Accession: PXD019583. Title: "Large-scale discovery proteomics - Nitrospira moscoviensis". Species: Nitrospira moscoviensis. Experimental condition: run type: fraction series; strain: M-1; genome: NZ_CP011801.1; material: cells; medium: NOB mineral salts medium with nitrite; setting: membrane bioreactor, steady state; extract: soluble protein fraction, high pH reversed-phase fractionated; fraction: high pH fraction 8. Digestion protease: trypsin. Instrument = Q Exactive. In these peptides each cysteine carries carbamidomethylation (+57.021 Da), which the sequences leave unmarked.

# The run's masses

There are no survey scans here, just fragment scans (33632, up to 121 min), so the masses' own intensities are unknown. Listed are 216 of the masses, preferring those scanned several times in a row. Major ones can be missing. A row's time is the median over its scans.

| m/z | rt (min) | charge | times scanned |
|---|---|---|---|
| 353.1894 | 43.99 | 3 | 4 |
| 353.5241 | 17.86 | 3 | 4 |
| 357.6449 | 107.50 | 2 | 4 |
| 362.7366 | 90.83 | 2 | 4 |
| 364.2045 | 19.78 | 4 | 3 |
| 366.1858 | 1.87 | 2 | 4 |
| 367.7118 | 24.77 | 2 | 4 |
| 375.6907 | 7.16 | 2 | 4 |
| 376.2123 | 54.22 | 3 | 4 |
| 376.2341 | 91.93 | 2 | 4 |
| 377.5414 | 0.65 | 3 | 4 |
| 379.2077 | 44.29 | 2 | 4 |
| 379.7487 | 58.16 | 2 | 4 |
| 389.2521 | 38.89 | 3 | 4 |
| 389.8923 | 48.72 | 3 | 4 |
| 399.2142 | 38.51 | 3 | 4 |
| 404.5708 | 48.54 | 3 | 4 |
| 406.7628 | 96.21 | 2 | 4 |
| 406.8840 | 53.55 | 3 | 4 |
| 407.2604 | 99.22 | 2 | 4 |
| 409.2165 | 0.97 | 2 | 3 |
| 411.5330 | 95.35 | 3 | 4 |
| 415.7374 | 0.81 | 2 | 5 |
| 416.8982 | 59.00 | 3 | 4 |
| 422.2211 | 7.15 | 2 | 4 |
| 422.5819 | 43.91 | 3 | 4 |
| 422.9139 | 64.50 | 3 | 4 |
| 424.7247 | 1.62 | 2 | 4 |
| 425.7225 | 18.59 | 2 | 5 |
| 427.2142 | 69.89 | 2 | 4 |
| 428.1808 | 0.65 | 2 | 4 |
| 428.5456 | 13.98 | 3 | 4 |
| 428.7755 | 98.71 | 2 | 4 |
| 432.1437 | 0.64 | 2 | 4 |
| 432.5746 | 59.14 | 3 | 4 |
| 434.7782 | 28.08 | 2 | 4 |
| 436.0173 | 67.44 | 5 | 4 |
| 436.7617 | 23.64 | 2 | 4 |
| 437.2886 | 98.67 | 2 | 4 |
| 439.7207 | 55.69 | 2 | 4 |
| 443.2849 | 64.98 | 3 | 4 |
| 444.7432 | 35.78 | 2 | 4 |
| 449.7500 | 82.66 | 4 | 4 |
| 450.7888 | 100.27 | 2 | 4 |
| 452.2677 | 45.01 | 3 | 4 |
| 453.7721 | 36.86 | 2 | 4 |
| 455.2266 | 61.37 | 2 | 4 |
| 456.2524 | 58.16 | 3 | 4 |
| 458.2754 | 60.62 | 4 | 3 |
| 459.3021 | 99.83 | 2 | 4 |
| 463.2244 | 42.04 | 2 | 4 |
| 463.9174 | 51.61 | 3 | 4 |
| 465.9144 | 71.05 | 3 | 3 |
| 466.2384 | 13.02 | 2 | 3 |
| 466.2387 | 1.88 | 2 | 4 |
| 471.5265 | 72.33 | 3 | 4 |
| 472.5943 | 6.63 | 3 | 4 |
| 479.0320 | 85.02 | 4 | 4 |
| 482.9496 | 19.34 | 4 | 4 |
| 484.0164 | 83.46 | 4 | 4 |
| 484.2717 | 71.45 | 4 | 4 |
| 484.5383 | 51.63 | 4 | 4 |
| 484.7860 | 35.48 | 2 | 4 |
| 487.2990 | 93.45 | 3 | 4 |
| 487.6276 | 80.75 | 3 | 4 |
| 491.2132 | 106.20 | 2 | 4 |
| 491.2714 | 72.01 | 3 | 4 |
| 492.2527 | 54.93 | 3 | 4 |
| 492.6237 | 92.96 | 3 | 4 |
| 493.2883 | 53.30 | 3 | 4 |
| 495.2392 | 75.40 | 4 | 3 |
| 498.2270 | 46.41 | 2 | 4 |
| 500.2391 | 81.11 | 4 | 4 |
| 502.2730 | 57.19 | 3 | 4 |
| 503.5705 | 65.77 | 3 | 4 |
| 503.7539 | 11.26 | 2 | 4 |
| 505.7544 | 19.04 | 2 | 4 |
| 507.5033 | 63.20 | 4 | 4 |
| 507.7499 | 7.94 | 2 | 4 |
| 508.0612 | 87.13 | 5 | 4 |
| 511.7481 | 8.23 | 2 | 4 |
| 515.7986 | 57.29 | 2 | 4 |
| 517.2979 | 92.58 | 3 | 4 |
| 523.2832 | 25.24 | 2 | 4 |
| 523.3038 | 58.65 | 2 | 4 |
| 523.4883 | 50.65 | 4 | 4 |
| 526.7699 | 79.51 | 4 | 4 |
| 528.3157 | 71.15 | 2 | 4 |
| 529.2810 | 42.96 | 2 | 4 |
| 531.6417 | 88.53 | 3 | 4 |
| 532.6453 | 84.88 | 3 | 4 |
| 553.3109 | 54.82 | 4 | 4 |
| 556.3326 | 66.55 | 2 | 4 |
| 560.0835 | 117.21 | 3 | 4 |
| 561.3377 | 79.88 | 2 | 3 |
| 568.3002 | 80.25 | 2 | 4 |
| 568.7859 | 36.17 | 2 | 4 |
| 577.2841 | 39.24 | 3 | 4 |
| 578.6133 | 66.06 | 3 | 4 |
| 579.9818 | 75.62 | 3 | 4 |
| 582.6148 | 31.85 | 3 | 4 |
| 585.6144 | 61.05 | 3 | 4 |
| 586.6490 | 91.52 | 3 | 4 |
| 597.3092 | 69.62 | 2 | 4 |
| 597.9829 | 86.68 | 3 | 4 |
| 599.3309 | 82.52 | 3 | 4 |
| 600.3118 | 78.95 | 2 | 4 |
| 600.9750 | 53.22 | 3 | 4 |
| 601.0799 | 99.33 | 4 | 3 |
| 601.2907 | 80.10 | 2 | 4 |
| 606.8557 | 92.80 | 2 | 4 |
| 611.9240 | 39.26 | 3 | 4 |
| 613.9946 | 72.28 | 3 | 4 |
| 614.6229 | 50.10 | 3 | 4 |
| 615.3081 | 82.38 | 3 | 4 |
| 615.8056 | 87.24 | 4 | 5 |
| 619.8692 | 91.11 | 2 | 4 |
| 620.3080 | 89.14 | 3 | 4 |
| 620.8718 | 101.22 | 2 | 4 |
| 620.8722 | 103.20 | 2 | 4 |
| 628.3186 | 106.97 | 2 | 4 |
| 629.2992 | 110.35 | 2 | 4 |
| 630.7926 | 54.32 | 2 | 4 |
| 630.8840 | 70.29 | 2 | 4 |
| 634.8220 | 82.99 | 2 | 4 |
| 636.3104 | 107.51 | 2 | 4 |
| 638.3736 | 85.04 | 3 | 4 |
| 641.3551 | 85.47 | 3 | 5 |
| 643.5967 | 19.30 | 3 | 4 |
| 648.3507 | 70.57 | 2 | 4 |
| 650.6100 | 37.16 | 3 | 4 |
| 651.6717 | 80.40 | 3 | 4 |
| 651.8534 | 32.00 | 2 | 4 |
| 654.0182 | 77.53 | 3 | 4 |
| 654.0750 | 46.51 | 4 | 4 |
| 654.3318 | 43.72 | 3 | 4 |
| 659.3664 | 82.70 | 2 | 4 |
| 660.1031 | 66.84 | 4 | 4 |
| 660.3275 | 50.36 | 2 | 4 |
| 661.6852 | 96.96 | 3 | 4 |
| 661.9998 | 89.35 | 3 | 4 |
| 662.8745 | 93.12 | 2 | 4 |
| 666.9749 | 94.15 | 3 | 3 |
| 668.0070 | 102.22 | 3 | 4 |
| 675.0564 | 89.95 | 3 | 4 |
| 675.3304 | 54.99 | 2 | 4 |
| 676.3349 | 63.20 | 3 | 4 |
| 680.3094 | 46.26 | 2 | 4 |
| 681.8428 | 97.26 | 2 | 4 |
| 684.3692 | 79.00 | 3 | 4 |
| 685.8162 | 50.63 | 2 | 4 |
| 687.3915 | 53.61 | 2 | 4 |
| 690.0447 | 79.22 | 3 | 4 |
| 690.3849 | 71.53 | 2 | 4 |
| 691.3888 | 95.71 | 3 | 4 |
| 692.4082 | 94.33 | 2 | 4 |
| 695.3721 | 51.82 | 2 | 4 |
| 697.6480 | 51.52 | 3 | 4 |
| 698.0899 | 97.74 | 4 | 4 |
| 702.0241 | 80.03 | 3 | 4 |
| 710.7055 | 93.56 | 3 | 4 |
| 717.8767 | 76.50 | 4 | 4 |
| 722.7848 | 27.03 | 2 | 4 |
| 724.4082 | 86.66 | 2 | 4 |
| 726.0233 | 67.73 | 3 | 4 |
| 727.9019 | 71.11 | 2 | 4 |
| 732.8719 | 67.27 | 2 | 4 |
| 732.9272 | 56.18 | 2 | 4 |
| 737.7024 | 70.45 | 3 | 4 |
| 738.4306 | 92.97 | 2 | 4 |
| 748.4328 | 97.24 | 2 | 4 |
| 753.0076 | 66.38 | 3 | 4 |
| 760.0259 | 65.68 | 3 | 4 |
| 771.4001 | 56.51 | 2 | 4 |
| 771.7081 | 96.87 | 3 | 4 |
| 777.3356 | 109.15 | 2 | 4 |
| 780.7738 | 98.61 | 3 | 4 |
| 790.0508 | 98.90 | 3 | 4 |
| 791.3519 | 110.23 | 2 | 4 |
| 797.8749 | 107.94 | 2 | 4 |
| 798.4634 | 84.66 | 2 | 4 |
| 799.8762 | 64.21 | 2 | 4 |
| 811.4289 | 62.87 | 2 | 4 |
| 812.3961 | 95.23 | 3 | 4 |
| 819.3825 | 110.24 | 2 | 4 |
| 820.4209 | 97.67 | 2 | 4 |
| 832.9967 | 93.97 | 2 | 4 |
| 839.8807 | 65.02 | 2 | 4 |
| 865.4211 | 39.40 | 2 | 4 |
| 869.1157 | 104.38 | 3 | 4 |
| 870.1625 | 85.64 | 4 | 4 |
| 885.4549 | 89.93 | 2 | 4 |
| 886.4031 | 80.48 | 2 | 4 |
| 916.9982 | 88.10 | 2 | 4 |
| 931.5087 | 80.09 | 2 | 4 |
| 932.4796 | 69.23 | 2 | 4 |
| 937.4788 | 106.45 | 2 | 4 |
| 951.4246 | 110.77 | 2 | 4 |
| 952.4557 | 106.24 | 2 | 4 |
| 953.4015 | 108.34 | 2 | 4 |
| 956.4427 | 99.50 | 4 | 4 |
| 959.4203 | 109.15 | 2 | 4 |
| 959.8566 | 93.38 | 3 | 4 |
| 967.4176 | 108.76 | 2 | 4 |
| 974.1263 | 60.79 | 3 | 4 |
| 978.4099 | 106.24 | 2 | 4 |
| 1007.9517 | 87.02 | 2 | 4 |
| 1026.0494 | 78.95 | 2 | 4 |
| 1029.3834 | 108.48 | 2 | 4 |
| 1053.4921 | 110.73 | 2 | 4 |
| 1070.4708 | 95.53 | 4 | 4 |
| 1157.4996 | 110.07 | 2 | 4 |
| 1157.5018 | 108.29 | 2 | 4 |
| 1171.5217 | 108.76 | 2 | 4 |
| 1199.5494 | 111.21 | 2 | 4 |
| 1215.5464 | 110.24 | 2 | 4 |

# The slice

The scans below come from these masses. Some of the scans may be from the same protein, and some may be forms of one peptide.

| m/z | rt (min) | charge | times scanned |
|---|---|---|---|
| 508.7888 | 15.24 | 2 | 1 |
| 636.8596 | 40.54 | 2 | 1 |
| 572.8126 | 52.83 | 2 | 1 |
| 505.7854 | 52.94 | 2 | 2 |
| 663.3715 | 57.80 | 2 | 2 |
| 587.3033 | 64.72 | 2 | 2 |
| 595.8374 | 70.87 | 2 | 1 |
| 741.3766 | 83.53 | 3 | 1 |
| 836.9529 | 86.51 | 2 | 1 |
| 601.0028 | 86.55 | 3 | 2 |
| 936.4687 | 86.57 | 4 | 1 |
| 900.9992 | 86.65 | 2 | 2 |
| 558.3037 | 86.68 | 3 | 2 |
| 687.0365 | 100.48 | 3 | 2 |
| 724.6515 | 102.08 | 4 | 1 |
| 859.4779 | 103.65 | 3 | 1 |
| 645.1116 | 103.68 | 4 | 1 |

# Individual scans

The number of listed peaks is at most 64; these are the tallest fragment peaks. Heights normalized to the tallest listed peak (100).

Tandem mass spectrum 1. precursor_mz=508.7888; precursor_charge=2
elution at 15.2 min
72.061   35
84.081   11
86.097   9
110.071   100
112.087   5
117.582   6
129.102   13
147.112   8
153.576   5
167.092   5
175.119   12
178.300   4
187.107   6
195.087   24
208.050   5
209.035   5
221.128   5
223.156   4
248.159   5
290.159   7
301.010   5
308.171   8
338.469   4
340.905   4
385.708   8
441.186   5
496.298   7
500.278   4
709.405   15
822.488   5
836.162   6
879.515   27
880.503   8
Sequence: HGINVAHIR [firm]
From: Cation efflux system protein CzcA (czcA, A0A0K2GDU9)
Peak annotations: 175.119 y1, 496.298 y4, 709.405 y6, 822.488 y7, 879.515 y8, 195.087 b2, 308.171 b3, 290.159 b3-H2O, 167.092 a2, 500.278 precursor-NH3++, 86.097 immonium L/I, 110.071 immonium H, 112.087 immonium R-NH3

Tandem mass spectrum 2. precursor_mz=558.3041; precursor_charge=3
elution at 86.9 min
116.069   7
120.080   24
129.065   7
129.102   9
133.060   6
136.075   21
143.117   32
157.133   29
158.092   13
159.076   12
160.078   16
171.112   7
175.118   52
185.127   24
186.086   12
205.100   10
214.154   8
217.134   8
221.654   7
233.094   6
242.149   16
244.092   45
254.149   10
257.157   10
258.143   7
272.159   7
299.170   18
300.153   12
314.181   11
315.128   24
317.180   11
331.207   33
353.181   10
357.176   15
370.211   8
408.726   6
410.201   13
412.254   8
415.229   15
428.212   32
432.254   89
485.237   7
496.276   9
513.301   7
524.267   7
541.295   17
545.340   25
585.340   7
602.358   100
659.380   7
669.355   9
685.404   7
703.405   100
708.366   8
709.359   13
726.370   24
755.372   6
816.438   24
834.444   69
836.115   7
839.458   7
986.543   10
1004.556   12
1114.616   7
Sequence: LADQIQGIMTGITGVR [firm]
From: Cation efflux system protein CzcA (czcA, A0A0K2GDU9)
Peak annotations: 175.118 y1, 331.207 y3, 432.254 y4, 545.340 y5, 602.358 y6, 703.405 y7, 834.444 y8, 1004.556 y10, 185.127 b2, 300.153 b3, 428.212 b4, 541.295 b5, 669.355 b6, 726.370 b7, 839.458 b8, 158.092 y1-NH3, 257.157 y2-NH3, 314.181 y3-NH3, 415.229 y4-NH3, 816.438 y8-H2O, 408.726 y8-H2O++, 986.543 y10-H2O, 410.201 b4-H2O, 524.267 b5-NH3, 708.366 b7-H2O, 157.133 a2, 272.159 a3, 513.301 a5, 143.117 int(GI-CO), 159.076 int(TG), 171.112 int(GI), 186.086 int(QG), 205.100 int(MT-CO), 214.154 int(QI-CO), 233.094 int(MT), 242.149 int(QI), 244.092 int(DQ), 258.143 int(TGV), 299.170 int(IQG), 315.128 int(ADQ), 357.176 int(DQI), 412.254 int(IQGI)

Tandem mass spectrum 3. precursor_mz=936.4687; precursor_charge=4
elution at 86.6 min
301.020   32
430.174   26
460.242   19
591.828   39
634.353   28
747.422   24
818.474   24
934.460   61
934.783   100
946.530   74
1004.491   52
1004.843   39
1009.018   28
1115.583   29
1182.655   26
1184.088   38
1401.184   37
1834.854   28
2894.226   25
Sequence: IASCVTVPLPSSYHTISSDSDGLATHVQAITASSLR via the M+1 peak [good]
From: Glucose-1-phosphate cytidylyltransferase (rfbF, A0A0K2GFR5)
Peak annotations: 634.353 y6, 747.422 y7, 818.474 y8, 946.530 y9, 1182.655 y11, 591.828 y11++, 1115.583 y22++, 1184.088 y23++, 1401.184 y27++, 934.460 y27+++, 1004.491 y29+++

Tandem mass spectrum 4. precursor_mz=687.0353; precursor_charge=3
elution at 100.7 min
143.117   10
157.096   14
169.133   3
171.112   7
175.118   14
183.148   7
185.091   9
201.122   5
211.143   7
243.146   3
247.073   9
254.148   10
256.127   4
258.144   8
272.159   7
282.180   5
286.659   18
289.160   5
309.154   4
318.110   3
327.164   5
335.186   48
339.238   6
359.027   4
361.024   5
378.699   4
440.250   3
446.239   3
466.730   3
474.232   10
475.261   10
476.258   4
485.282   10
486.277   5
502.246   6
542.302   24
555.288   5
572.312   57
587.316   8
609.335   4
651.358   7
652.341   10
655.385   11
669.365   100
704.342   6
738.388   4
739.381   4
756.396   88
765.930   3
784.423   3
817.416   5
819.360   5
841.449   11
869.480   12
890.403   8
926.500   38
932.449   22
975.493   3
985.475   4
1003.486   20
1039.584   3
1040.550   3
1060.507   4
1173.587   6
Sequence: LADQIQGIM(+15.99)TGITGVRDVR [tentative]
From: Cation efflux system protein CzcA (czcA, A0A0K2GDU9), if the peptide is right
Peak annotations: 175.118 y1, 669.365 b6, 651.358 b6-H2O, 652.341 b6-NH3, 272.159 a3

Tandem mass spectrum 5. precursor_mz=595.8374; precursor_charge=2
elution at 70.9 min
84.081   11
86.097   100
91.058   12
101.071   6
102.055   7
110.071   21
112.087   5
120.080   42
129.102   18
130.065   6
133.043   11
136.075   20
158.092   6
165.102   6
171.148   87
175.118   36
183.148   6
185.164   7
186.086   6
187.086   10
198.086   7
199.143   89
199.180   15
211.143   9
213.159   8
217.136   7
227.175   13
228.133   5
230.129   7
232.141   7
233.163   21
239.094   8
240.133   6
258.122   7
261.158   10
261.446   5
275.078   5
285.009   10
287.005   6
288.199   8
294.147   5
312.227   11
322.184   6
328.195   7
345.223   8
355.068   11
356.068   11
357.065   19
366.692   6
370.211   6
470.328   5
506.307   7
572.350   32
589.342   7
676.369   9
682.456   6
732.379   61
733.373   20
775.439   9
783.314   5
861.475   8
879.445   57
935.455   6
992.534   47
Sequence: VVLFCGGLGLR [firm]
From: Glucose-1-phosphate cytidylyltransferase (rfbF, A0A0K2GFR5)
Peak annotations: 175.118 y1, 288.199 y2, 345.223 y3, 572.350 y6, 732.379 y7, 366.692 y7++, 879.445 y8, 992.534 y9, 199.143 b2, 312.227 b3, 733.373 b7, 158.092 y1-NH3, 328.195 y3-NH3, 171.148 a2, 185.164 int(VL-CO), 213.159 int(VL), 228.133 int(GGL), 233.163 int(LF-CO), 261.158 int(LF), 275.078 int(CGG), 86.097 immonium L/I, 112.087 immonium R-NH3, 120.080 immonium F, 133.043 immonium C(cam)

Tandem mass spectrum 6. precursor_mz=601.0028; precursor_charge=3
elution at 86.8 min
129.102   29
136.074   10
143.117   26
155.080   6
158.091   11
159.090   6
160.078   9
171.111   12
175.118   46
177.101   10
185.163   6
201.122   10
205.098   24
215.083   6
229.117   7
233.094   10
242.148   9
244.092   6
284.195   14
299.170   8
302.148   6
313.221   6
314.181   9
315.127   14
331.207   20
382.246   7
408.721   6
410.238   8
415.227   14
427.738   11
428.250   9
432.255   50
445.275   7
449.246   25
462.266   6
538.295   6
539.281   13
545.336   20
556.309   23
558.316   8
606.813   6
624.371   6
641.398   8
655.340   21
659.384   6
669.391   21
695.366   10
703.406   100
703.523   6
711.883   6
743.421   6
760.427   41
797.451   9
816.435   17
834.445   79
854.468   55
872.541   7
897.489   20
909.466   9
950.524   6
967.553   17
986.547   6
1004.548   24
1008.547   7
Against scan 2, the neutral mass is about 128.10 Da heavier. Recurring here: scan 2's y1, y3, y4, y5, y7, y8 and y10. Moved by the same mass: scan 2's b2 to 313.221 (b3 here), b3 to 428.250 (b4 here), b4 to 556.309 (b5 here), b5 to 669.391 (b6 here), b6 to 797.451 (b7 here).
Sequence: KLADQIQGIMTGITGVR [firm]
From: Cation efflux system protein CzcA (czcA, A0A0K2GDU9)
Peak annotations: 175.118 y1, 331.207 y3, 432.255 y4, 545.336 y5, 703.406 y7, 834.445 y8, 1004.548 y10, 313.221 b3, 428.250 b4, 556.309 b5, 669.391 b6, 797.451 b7, 854.468 b8, 427.738 b8++, 967.553 b9, 158.091 y1-NH3, 314.181 y3-NH3, 415.227 y4-NH3, 816.435 y8-H2O, 408.721 y8-H2O++, 986.547 y10-H2O, 410.238 b4-H2O, 538.295 b5-H2O, 539.281 b5-NH3, 950.524 b9-NH3, 641.398 a6, 143.117 int(GI-CO), 171.111 int(GI), 205.098 int(MT-CO), 215.083 int(MT-H2O), 233.094 int(MT), 242.148 int(QI), 244.092 int(DQ), 299.170 int(IQG), 315.127 int(ADQ)

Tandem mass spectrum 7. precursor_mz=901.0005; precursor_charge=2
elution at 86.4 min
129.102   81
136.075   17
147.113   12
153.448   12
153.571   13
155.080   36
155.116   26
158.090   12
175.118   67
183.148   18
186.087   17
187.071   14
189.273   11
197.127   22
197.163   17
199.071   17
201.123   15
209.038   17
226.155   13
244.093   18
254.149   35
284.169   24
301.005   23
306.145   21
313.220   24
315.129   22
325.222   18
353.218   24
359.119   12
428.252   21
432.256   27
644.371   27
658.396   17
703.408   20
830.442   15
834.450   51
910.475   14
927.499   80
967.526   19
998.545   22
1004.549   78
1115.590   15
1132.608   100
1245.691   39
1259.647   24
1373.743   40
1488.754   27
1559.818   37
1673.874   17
Same neutral mass as scan 6, at another charge and at about the same time. Recurring here: that scan's b3, b4, y1, y4, y7, y8 and y10.
Sequence: KLADQIQGIMTGITGVR [firm]
From: Cation efflux system protein CzcA (czcA, A0A0K2GDU9)
Peak annotations: 175.118 y1, 432.256 y4, 703.408 y7, 834.450 y8, 1004.549 y10, 1132.608 y11, 1245.691 y12, 1373.743 y13, 1559.818 y15, 313.220 b3, 428.252 b4, 158.090 y1-NH3, 1115.590 y11-NH3, 315.129 int(ADQ)

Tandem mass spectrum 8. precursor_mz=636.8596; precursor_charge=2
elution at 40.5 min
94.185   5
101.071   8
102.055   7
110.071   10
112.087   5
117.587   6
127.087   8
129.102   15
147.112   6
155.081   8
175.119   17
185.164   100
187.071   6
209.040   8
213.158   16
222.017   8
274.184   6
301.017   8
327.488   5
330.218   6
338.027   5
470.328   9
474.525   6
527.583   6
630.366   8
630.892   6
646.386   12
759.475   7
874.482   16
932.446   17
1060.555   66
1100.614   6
Sequence: VIGEDLETLRK [firm]
From: Cation efflux system protein CzcA (czcA, A0A0K2GDU9)
Peak annotations: 147.112 y1, 646.386 y5, 759.475 y6, 874.482 y7, 1060.555 y9, 213.158 b2, 129.102 y1-H2O, 185.164 a2, 187.071 int(GE), 102.055 immonium E, 112.087 immonium R-NH3

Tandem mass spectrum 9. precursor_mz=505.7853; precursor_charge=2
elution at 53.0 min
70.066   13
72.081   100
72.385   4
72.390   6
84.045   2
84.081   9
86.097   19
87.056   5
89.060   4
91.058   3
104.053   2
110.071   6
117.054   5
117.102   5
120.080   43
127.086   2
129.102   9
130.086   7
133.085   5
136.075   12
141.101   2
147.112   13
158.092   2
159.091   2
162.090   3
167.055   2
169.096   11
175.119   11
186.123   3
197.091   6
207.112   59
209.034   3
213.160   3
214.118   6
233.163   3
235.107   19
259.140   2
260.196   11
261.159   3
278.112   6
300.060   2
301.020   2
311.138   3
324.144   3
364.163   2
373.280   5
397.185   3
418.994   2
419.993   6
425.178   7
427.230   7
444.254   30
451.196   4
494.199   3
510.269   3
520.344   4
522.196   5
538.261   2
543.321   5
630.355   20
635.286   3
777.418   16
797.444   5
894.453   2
Sequence: VNGGYFILK [firm]
From: Glucose-1-phosphate cytidylyltransferase (rfbF, A0A0K2GFR5)
Peak annotations: 147.112 y1, 260.196 y2, 373.280 y3, 520.344 y4, 797.444 y7, 214.118 b2, 129.102 y1-H2O, 130.086 y1-NH3, 197.091 b2-NH3, 186.123 a2, 233.163 int(FI-CO), 261.159 int(FI), 278.112 int(GGY), 311.138 int(YF), 425.178 int(GGYF), 72.081 immonium V, 84.081 immonium K-NH3, 86.097 immonium L/I, 87.056 immonium N, 120.080 immonium F, 136.075 immonium Y

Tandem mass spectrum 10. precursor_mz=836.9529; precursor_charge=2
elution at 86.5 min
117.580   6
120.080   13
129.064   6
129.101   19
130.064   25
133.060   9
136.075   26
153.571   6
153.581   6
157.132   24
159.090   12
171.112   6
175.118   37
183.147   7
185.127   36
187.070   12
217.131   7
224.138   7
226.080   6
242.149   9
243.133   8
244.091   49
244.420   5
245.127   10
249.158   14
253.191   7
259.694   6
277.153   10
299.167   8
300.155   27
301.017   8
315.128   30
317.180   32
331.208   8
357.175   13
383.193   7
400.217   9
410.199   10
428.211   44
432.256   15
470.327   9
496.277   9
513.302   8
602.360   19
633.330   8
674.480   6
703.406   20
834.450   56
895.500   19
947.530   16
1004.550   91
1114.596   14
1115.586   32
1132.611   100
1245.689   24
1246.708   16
The same neutral mass as scan 2, in a different charge state and at about the same time. Shared peaks include that scan's b4, y1, y3, y4, y6, y7, y8 and y10.
Sequence: LADQIQGIMTGITGVR [firm]
From: Cation efflux system protein CzcA (czcA, A0A0K2GDU9)
Peak annotations: 175.118 y1, 331.208 y3, 432.256 y4, 602.360 y6, 703.406 y7, 834.450 y8, 947.530 y9, 1004.550 y10, 1132.611 y11, 1245.689 y12, 185.127 b2, 300.155 b3, 428.211 b4, 1114.596 y11-H2O, 1115.586 y11-NH3, 410.199 b4-H2O, 157.132 a2, 400.217 a4, 171.112 int(GI), 187.070 int(AD), 242.149 int(QI), 244.091 int(DQ), 315.128 int(ADQ), 357.175 int(DQI)

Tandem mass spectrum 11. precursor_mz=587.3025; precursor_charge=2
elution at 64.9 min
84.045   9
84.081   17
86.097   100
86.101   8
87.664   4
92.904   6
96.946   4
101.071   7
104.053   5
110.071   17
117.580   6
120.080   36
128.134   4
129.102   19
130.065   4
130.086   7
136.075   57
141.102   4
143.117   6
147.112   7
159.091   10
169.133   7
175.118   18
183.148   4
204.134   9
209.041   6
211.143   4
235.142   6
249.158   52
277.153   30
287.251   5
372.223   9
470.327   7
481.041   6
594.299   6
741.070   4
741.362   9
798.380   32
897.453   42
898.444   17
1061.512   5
Sequence: IYVGFNTFGR [firm]
From: Cation efflux system protein CzcA (czcA, A0A0K2GDU9)
Peak annotations: 175.118 y1, 594.299 y5, 741.362 y6, 798.380 y7, 897.453 y8, 277.153 b2, 249.158 a2, 86.097 immonium L/I, 120.080 immonium F, 136.075 immonium Y

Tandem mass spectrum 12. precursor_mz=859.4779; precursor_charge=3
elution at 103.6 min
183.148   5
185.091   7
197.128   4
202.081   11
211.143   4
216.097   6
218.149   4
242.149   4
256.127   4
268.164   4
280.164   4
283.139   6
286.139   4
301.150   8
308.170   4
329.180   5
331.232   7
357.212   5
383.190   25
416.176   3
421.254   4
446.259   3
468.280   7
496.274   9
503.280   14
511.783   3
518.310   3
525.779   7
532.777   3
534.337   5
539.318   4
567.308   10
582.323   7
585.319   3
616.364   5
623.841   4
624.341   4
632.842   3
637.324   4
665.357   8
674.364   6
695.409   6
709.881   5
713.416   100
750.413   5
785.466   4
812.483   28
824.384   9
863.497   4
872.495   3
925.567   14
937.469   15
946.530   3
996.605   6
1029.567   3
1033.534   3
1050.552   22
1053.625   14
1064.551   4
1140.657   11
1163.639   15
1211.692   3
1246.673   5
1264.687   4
Sequence: NSVDTIGHILLTTASGALVPLGDLAK [firm]
From: Cation efflux system protein CzcA (czcA, A0A0K2GDU9)
Peak annotations: 218.149 y2, 331.232 y3, 446.259 y4, 503.280 y5, 616.364 y6, 713.416 y7, 357.212 y7++, 812.483 y8, 925.567 y9, 996.605 y10, 1053.625 y11, 1140.657 y12, 1211.692 y13, 202.081 b2, 301.150 b3, 416.176 b4, 824.384 b8, 937.469 b9, 1050.552 b10, 525.779 b10++, 1163.639 b11, 582.323 b11++, 1264.687 b12, 632.842 b12++, 695.409 y7-H2O, 518.310 y11-H2O++, 283.139 b3-H2O, 1033.534 b10-NH3, 1246.673 b12-H2O, 623.841 b12-H2O++, 674.364 b13-H2O++, 709.881 b14-H2O++, 183.148 int(PL-CO), 197.128 int(VP), 211.143 int(PL), 216.097 int(ASG), 242.149 int(GAL), 268.164 int(PLG), 286.139 int(LGD), 308.170 int(IGH), 329.180 int(SGAL), 383.190 int(PLGD), 421.254 int(IGHI), 496.274 int(PLGDL), 567.308 int(PLGDLA), 624.341 b12-H2O++ 13C

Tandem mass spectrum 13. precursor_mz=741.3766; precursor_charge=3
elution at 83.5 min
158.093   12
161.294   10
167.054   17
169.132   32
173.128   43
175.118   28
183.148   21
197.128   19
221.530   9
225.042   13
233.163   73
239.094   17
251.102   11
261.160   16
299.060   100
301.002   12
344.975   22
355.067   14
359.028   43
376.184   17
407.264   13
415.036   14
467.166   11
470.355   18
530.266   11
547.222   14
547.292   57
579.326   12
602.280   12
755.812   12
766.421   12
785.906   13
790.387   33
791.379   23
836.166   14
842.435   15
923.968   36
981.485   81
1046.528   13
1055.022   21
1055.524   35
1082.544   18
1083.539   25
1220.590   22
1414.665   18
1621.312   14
Sequence: IFDYIRPGEELVNEPFQR [firm]
From: Glucose-1-phosphate cytidylyltransferase (rfbF, A0A0K2GFR5)
Peak annotations: 175.118 y1, 547.292 y4, 790.387 y6, 785.906 y13++, 842.435 y14++, 923.968 y15++, 981.485 y16++, 1055.022 y17++, 261.160 b2, 376.184 b3, 1220.590 b10, 158.093 y1-NH3, 530.266 y4-NH3, 1046.528 y17-NH3++, 602.280 b10-NH3++, 233.163 a2, 1055.524 y17++ 13C

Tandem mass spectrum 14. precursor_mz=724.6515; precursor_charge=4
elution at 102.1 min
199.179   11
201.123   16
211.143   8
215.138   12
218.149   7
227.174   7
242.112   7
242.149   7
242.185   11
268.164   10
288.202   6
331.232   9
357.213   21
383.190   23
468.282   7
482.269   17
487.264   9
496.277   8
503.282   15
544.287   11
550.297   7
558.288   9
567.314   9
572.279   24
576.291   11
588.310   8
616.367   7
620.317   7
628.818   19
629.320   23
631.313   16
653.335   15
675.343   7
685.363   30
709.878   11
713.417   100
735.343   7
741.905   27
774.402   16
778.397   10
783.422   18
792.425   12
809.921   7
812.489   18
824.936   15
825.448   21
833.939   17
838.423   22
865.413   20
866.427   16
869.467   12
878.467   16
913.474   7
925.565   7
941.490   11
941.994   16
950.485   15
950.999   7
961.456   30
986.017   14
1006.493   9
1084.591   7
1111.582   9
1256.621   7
Against scan 12, the neutral mass is about 319.17 Da heavier. Shared peaks include scan 12's y2, y3, y5, y6, y7, y7++, y8 and y9. Shifted by that mass, divided by the ion's charge: scan 12's b3 to 620.317 (b5 here), b4 to 735.343 (b6 here), b9 to 1256.621 (b11 here), b10++ to 685.363 (b12++ here), b11++ to 741.905 (b13++ here).
Sequence: YRNSVDTIGHILLTTASGALVPLGDLAK [firm]
From: Cation efflux system protein CzcA (czcA, A0A0K2GDU9)
Peak annotations: 218.149 y2, 331.232 y3, 503.282 y5, 616.367 y6, 713.417 y7, 357.213 y7++, 812.489 y8, 925.565 y9, 620.317 b5, 735.343 b6, 1006.493 b9, 572.279 b10++, 1256.621 b11, 628.818 b11++, 685.363 b12++, 741.905 b13++, 792.425 b14++, 878.467 b16++, 950.485 b18++, 986.017 b19++, 201.123 y2-NH3, 783.422 b14-H2O++, 833.939 b15-H2O++, 869.467 b16-H2O++, 913.474 b17-NH3++, 941.490 b18-H2O++, 941.994 b18-NH3++, 199.179 int(IL-CO), 211.143 int(PL), 215.138 int(TI), 227.174 int(IL), 242.149 int(GAL), 268.164 int(PLG), 383.190 int(PLGD), 496.277 int(PLGDL), 567.314 int(PLGDLA), 629.320 b11++ 13C

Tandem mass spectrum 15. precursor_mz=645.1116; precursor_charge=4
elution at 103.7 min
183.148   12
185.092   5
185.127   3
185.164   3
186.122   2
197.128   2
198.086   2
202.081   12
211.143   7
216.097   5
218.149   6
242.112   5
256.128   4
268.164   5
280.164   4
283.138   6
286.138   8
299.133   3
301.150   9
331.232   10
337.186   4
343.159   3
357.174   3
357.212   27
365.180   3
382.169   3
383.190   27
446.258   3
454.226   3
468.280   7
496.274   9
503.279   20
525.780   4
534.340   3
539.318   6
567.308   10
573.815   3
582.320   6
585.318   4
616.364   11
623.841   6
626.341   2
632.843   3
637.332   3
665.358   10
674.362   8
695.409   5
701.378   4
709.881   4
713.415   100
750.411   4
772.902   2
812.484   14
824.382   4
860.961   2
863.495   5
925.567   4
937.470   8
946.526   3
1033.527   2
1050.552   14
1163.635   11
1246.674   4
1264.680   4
Sequence: NSVDTIGHILLTTASGALVPLGDLAK via the M+1 peak [firm]
From: Cation efflux system protein CzcA (czcA, A0A0K2GDU9)
Peak annotations: 218.149 y2, 331.232 y3, 446.258 y4, 503.279 y5, 616.364 y6, 713.415 y7, 357.212 y7++, 812.484 y8, 925.567 y9, 202.081 b2, 301.150 b3, 824.382 b8, 937.470 b9, 1050.552 b10, 525.780 b10++, 1163.635 b11, 582.320 b11++, 1264.680 b12, 632.843 b12++, 695.409 y7-H2O, 283.138 b3-H2O, 1033.527 b10-NH3, 1246.674 b12-H2O, 623.841 b12-H2O++, 674.362 b13-H2O++, 709.881 b14-H2O++, 183.148 int(PL-CO), 185.127 int(AL), 197.128 int(VP), 198.086 int(ASG-H2O), 211.143 int(PL), 216.097 int(ASG), 268.164 int(PLG), 286.138 int(LGD), 357.174 int(GDLA), 383.190 int(PLGD), 496.274 int(PLGDL), 567.308 int(PLGDLA)

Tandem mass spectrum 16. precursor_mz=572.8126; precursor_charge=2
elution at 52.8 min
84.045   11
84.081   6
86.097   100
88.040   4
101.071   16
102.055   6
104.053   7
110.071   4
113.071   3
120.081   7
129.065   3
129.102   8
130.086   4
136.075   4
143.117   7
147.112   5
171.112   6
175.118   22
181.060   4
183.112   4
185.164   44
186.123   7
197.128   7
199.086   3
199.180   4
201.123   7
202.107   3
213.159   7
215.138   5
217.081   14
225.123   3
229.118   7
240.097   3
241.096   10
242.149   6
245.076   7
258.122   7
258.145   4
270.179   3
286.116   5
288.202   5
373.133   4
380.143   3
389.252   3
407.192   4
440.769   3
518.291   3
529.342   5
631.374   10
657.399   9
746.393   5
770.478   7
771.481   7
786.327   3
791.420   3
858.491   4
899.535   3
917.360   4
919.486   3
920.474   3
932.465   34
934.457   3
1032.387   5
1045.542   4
Against scan 8, this peptide measures about 128.09 Da lighter. Recurring here: scan 8's b2. Moved by the same mass: that scan's y5 to 518.291 (y4 here), y6 to 631.374 (y5 here), y9 to 932.465 (y8 here).
Sequence: VIGEDLETLR [firm]
From: Cation efflux system protein CzcA (czcA, A0A0K2GDU9)
Peak annotations: 175.118 y1, 288.202 y2, 389.252 y3, 518.291 y4, 631.374 y5, 932.465 y8, 1045.542 y9, 213.159 b2, 270.179 b3, 185.164 a2, 143.117 int(IG-CO), 171.112 int(IG), 197.128 int(TL-H2O), 201.123 int(DL-CO), 215.138 int(TL), 217.081 int(ED-CO), 229.118 int(DL), 245.076 int(ED), 84.045 immonium E-H2O, 86.097 immonium L/I, 88.040 immonium D, 102.055 immonium E

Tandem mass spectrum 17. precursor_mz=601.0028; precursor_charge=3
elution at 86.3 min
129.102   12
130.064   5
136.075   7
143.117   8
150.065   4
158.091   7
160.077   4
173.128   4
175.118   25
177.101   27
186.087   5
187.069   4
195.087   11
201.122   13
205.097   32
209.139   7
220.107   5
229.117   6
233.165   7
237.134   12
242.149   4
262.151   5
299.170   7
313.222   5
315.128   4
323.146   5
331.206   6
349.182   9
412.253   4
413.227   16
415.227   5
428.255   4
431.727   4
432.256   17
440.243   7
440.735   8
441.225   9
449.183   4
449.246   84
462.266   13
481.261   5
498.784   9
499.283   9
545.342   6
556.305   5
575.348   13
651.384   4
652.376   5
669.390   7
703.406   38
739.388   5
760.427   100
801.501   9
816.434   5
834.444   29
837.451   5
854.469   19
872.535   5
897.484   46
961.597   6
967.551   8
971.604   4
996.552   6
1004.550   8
Same precursor as scan 6 and at about the same time. The peaks in common include scan 6's b9, y1, y3, y4, y5, y7, y8 and y10.
Sequence: KLADQIQGIMTGITGVR [firm]
From: Cation efflux system protein CzcA (czcA, A0A0K2GDU9)
Peak annotations: 175.118 y1, 331.206 y3, 432.256 y4, 545.342 y5, 703.406 y7, 834.444 y8, 1004.550 y10, 313.222 b3, 556.305 b5, 669.390 b6, 854.469 b8, 967.551 b9, 158.091 y1-NH3, 415.227 y4-NH3, 816.434 y8-H2O, 651.384 b6-H2O, 299.170 int(IQG), 315.128 int(ADQ), 412.253 int(IQGI)

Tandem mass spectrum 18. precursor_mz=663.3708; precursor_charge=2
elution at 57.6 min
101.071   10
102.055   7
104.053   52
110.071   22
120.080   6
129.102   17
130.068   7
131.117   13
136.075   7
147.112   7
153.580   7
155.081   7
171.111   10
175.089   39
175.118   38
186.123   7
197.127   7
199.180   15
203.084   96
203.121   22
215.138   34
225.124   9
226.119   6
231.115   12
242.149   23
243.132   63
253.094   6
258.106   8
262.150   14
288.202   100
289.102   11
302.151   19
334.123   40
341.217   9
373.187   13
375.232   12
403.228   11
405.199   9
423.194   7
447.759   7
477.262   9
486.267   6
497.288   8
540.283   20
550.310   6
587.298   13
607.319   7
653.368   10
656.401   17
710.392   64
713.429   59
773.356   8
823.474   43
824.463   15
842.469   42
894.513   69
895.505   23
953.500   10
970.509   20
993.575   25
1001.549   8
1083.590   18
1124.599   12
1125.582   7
Sequence: IELQEGPALISR [firm]
From: Cation efflux system protein CzcA (czcA, A0A0K2GDU9)
Peak annotations: 175.118 y1, 262.150 y2, 375.232 y3, 656.401 y6, 713.429 y7, 842.469 y8, 243.132 b2, 824.463 y8-H2O, 953.500 y9-NH3, 225.124 b2-H2O, 215.138 a2, 226.119 int(GPA), 101.071 immonium Q, 102.055 immonium E
Probably mixed in: MAMVALGIHDIR/2 at m/z 663.85, with 203.084 b2, 288.202 y2, 334.123 b3, 403.228 y3, 540.283 y4, 653.368 y5, 710.392 y6, 823.474 y7, 894.513 y8, 993.575 y9

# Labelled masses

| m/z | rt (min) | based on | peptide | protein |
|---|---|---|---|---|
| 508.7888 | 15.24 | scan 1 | HGINVAHIR | czcA |
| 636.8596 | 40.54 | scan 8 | VIGEDLETLRK | czcA |
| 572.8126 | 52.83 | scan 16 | VIGEDLETLR | czcA |
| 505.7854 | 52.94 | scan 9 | VNGGYFILK | rfbF |
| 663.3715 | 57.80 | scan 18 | IELQEGPALISR | czcA |
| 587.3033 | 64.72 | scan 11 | IYVGFNTFGR | czcA |
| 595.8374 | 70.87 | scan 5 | VVLFCGGLGLR | rfbF |
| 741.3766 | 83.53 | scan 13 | IFDYIRPGEELVNEPFQR | rfbF |
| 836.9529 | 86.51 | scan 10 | LADQIQGIMTGITGVR | czcA |
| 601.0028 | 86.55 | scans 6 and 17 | KLADQIQGIMTGITGVR | czcA |
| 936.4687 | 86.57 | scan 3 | IASCVTVPLPSSYHTISSDSDGLATHVQAITASSLR via the M+1 peak | rfbF |
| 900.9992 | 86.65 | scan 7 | KLADQIQGIMTGITGVR | czcA |
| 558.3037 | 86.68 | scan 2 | LADQIQGIMTGITGVR | czcA |
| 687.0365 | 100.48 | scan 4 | LADQIQGIM(+15.99)TGITGVRDVR (uncertain) | czcA, if the peptide is right |
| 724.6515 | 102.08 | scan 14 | YRNSVDTIGHILLTTASGALVPLGDLAK | czcA |
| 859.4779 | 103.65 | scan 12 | NSVDTIGHILLTTASGALVPLGDLAK | czcA |
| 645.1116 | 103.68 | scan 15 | NSVDTIGHILLTTASGALVPLGDLAK via the M+1 peak | czcA |

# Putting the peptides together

- Scans 1, 2, 6, 7, 8, 10, 11, 12, 14, 15, 16, 17 and 18: 9 peptides of Cation efflux system protein CzcA (czcA, A0A0K2GDU9). These scans cover residues 685-711, 736-744, 776-815 and 822-831 of its 1055 residues. Scan 4 may belong here too.
- Scans 3, 5, 9 and 13: 4 peptides of Glucose-1-phosphate cytidylyltransferase (rfbF, A0A0K2GFR5). These scans cover residues 3-13, 150-194 and 197-214 of its 267 residues.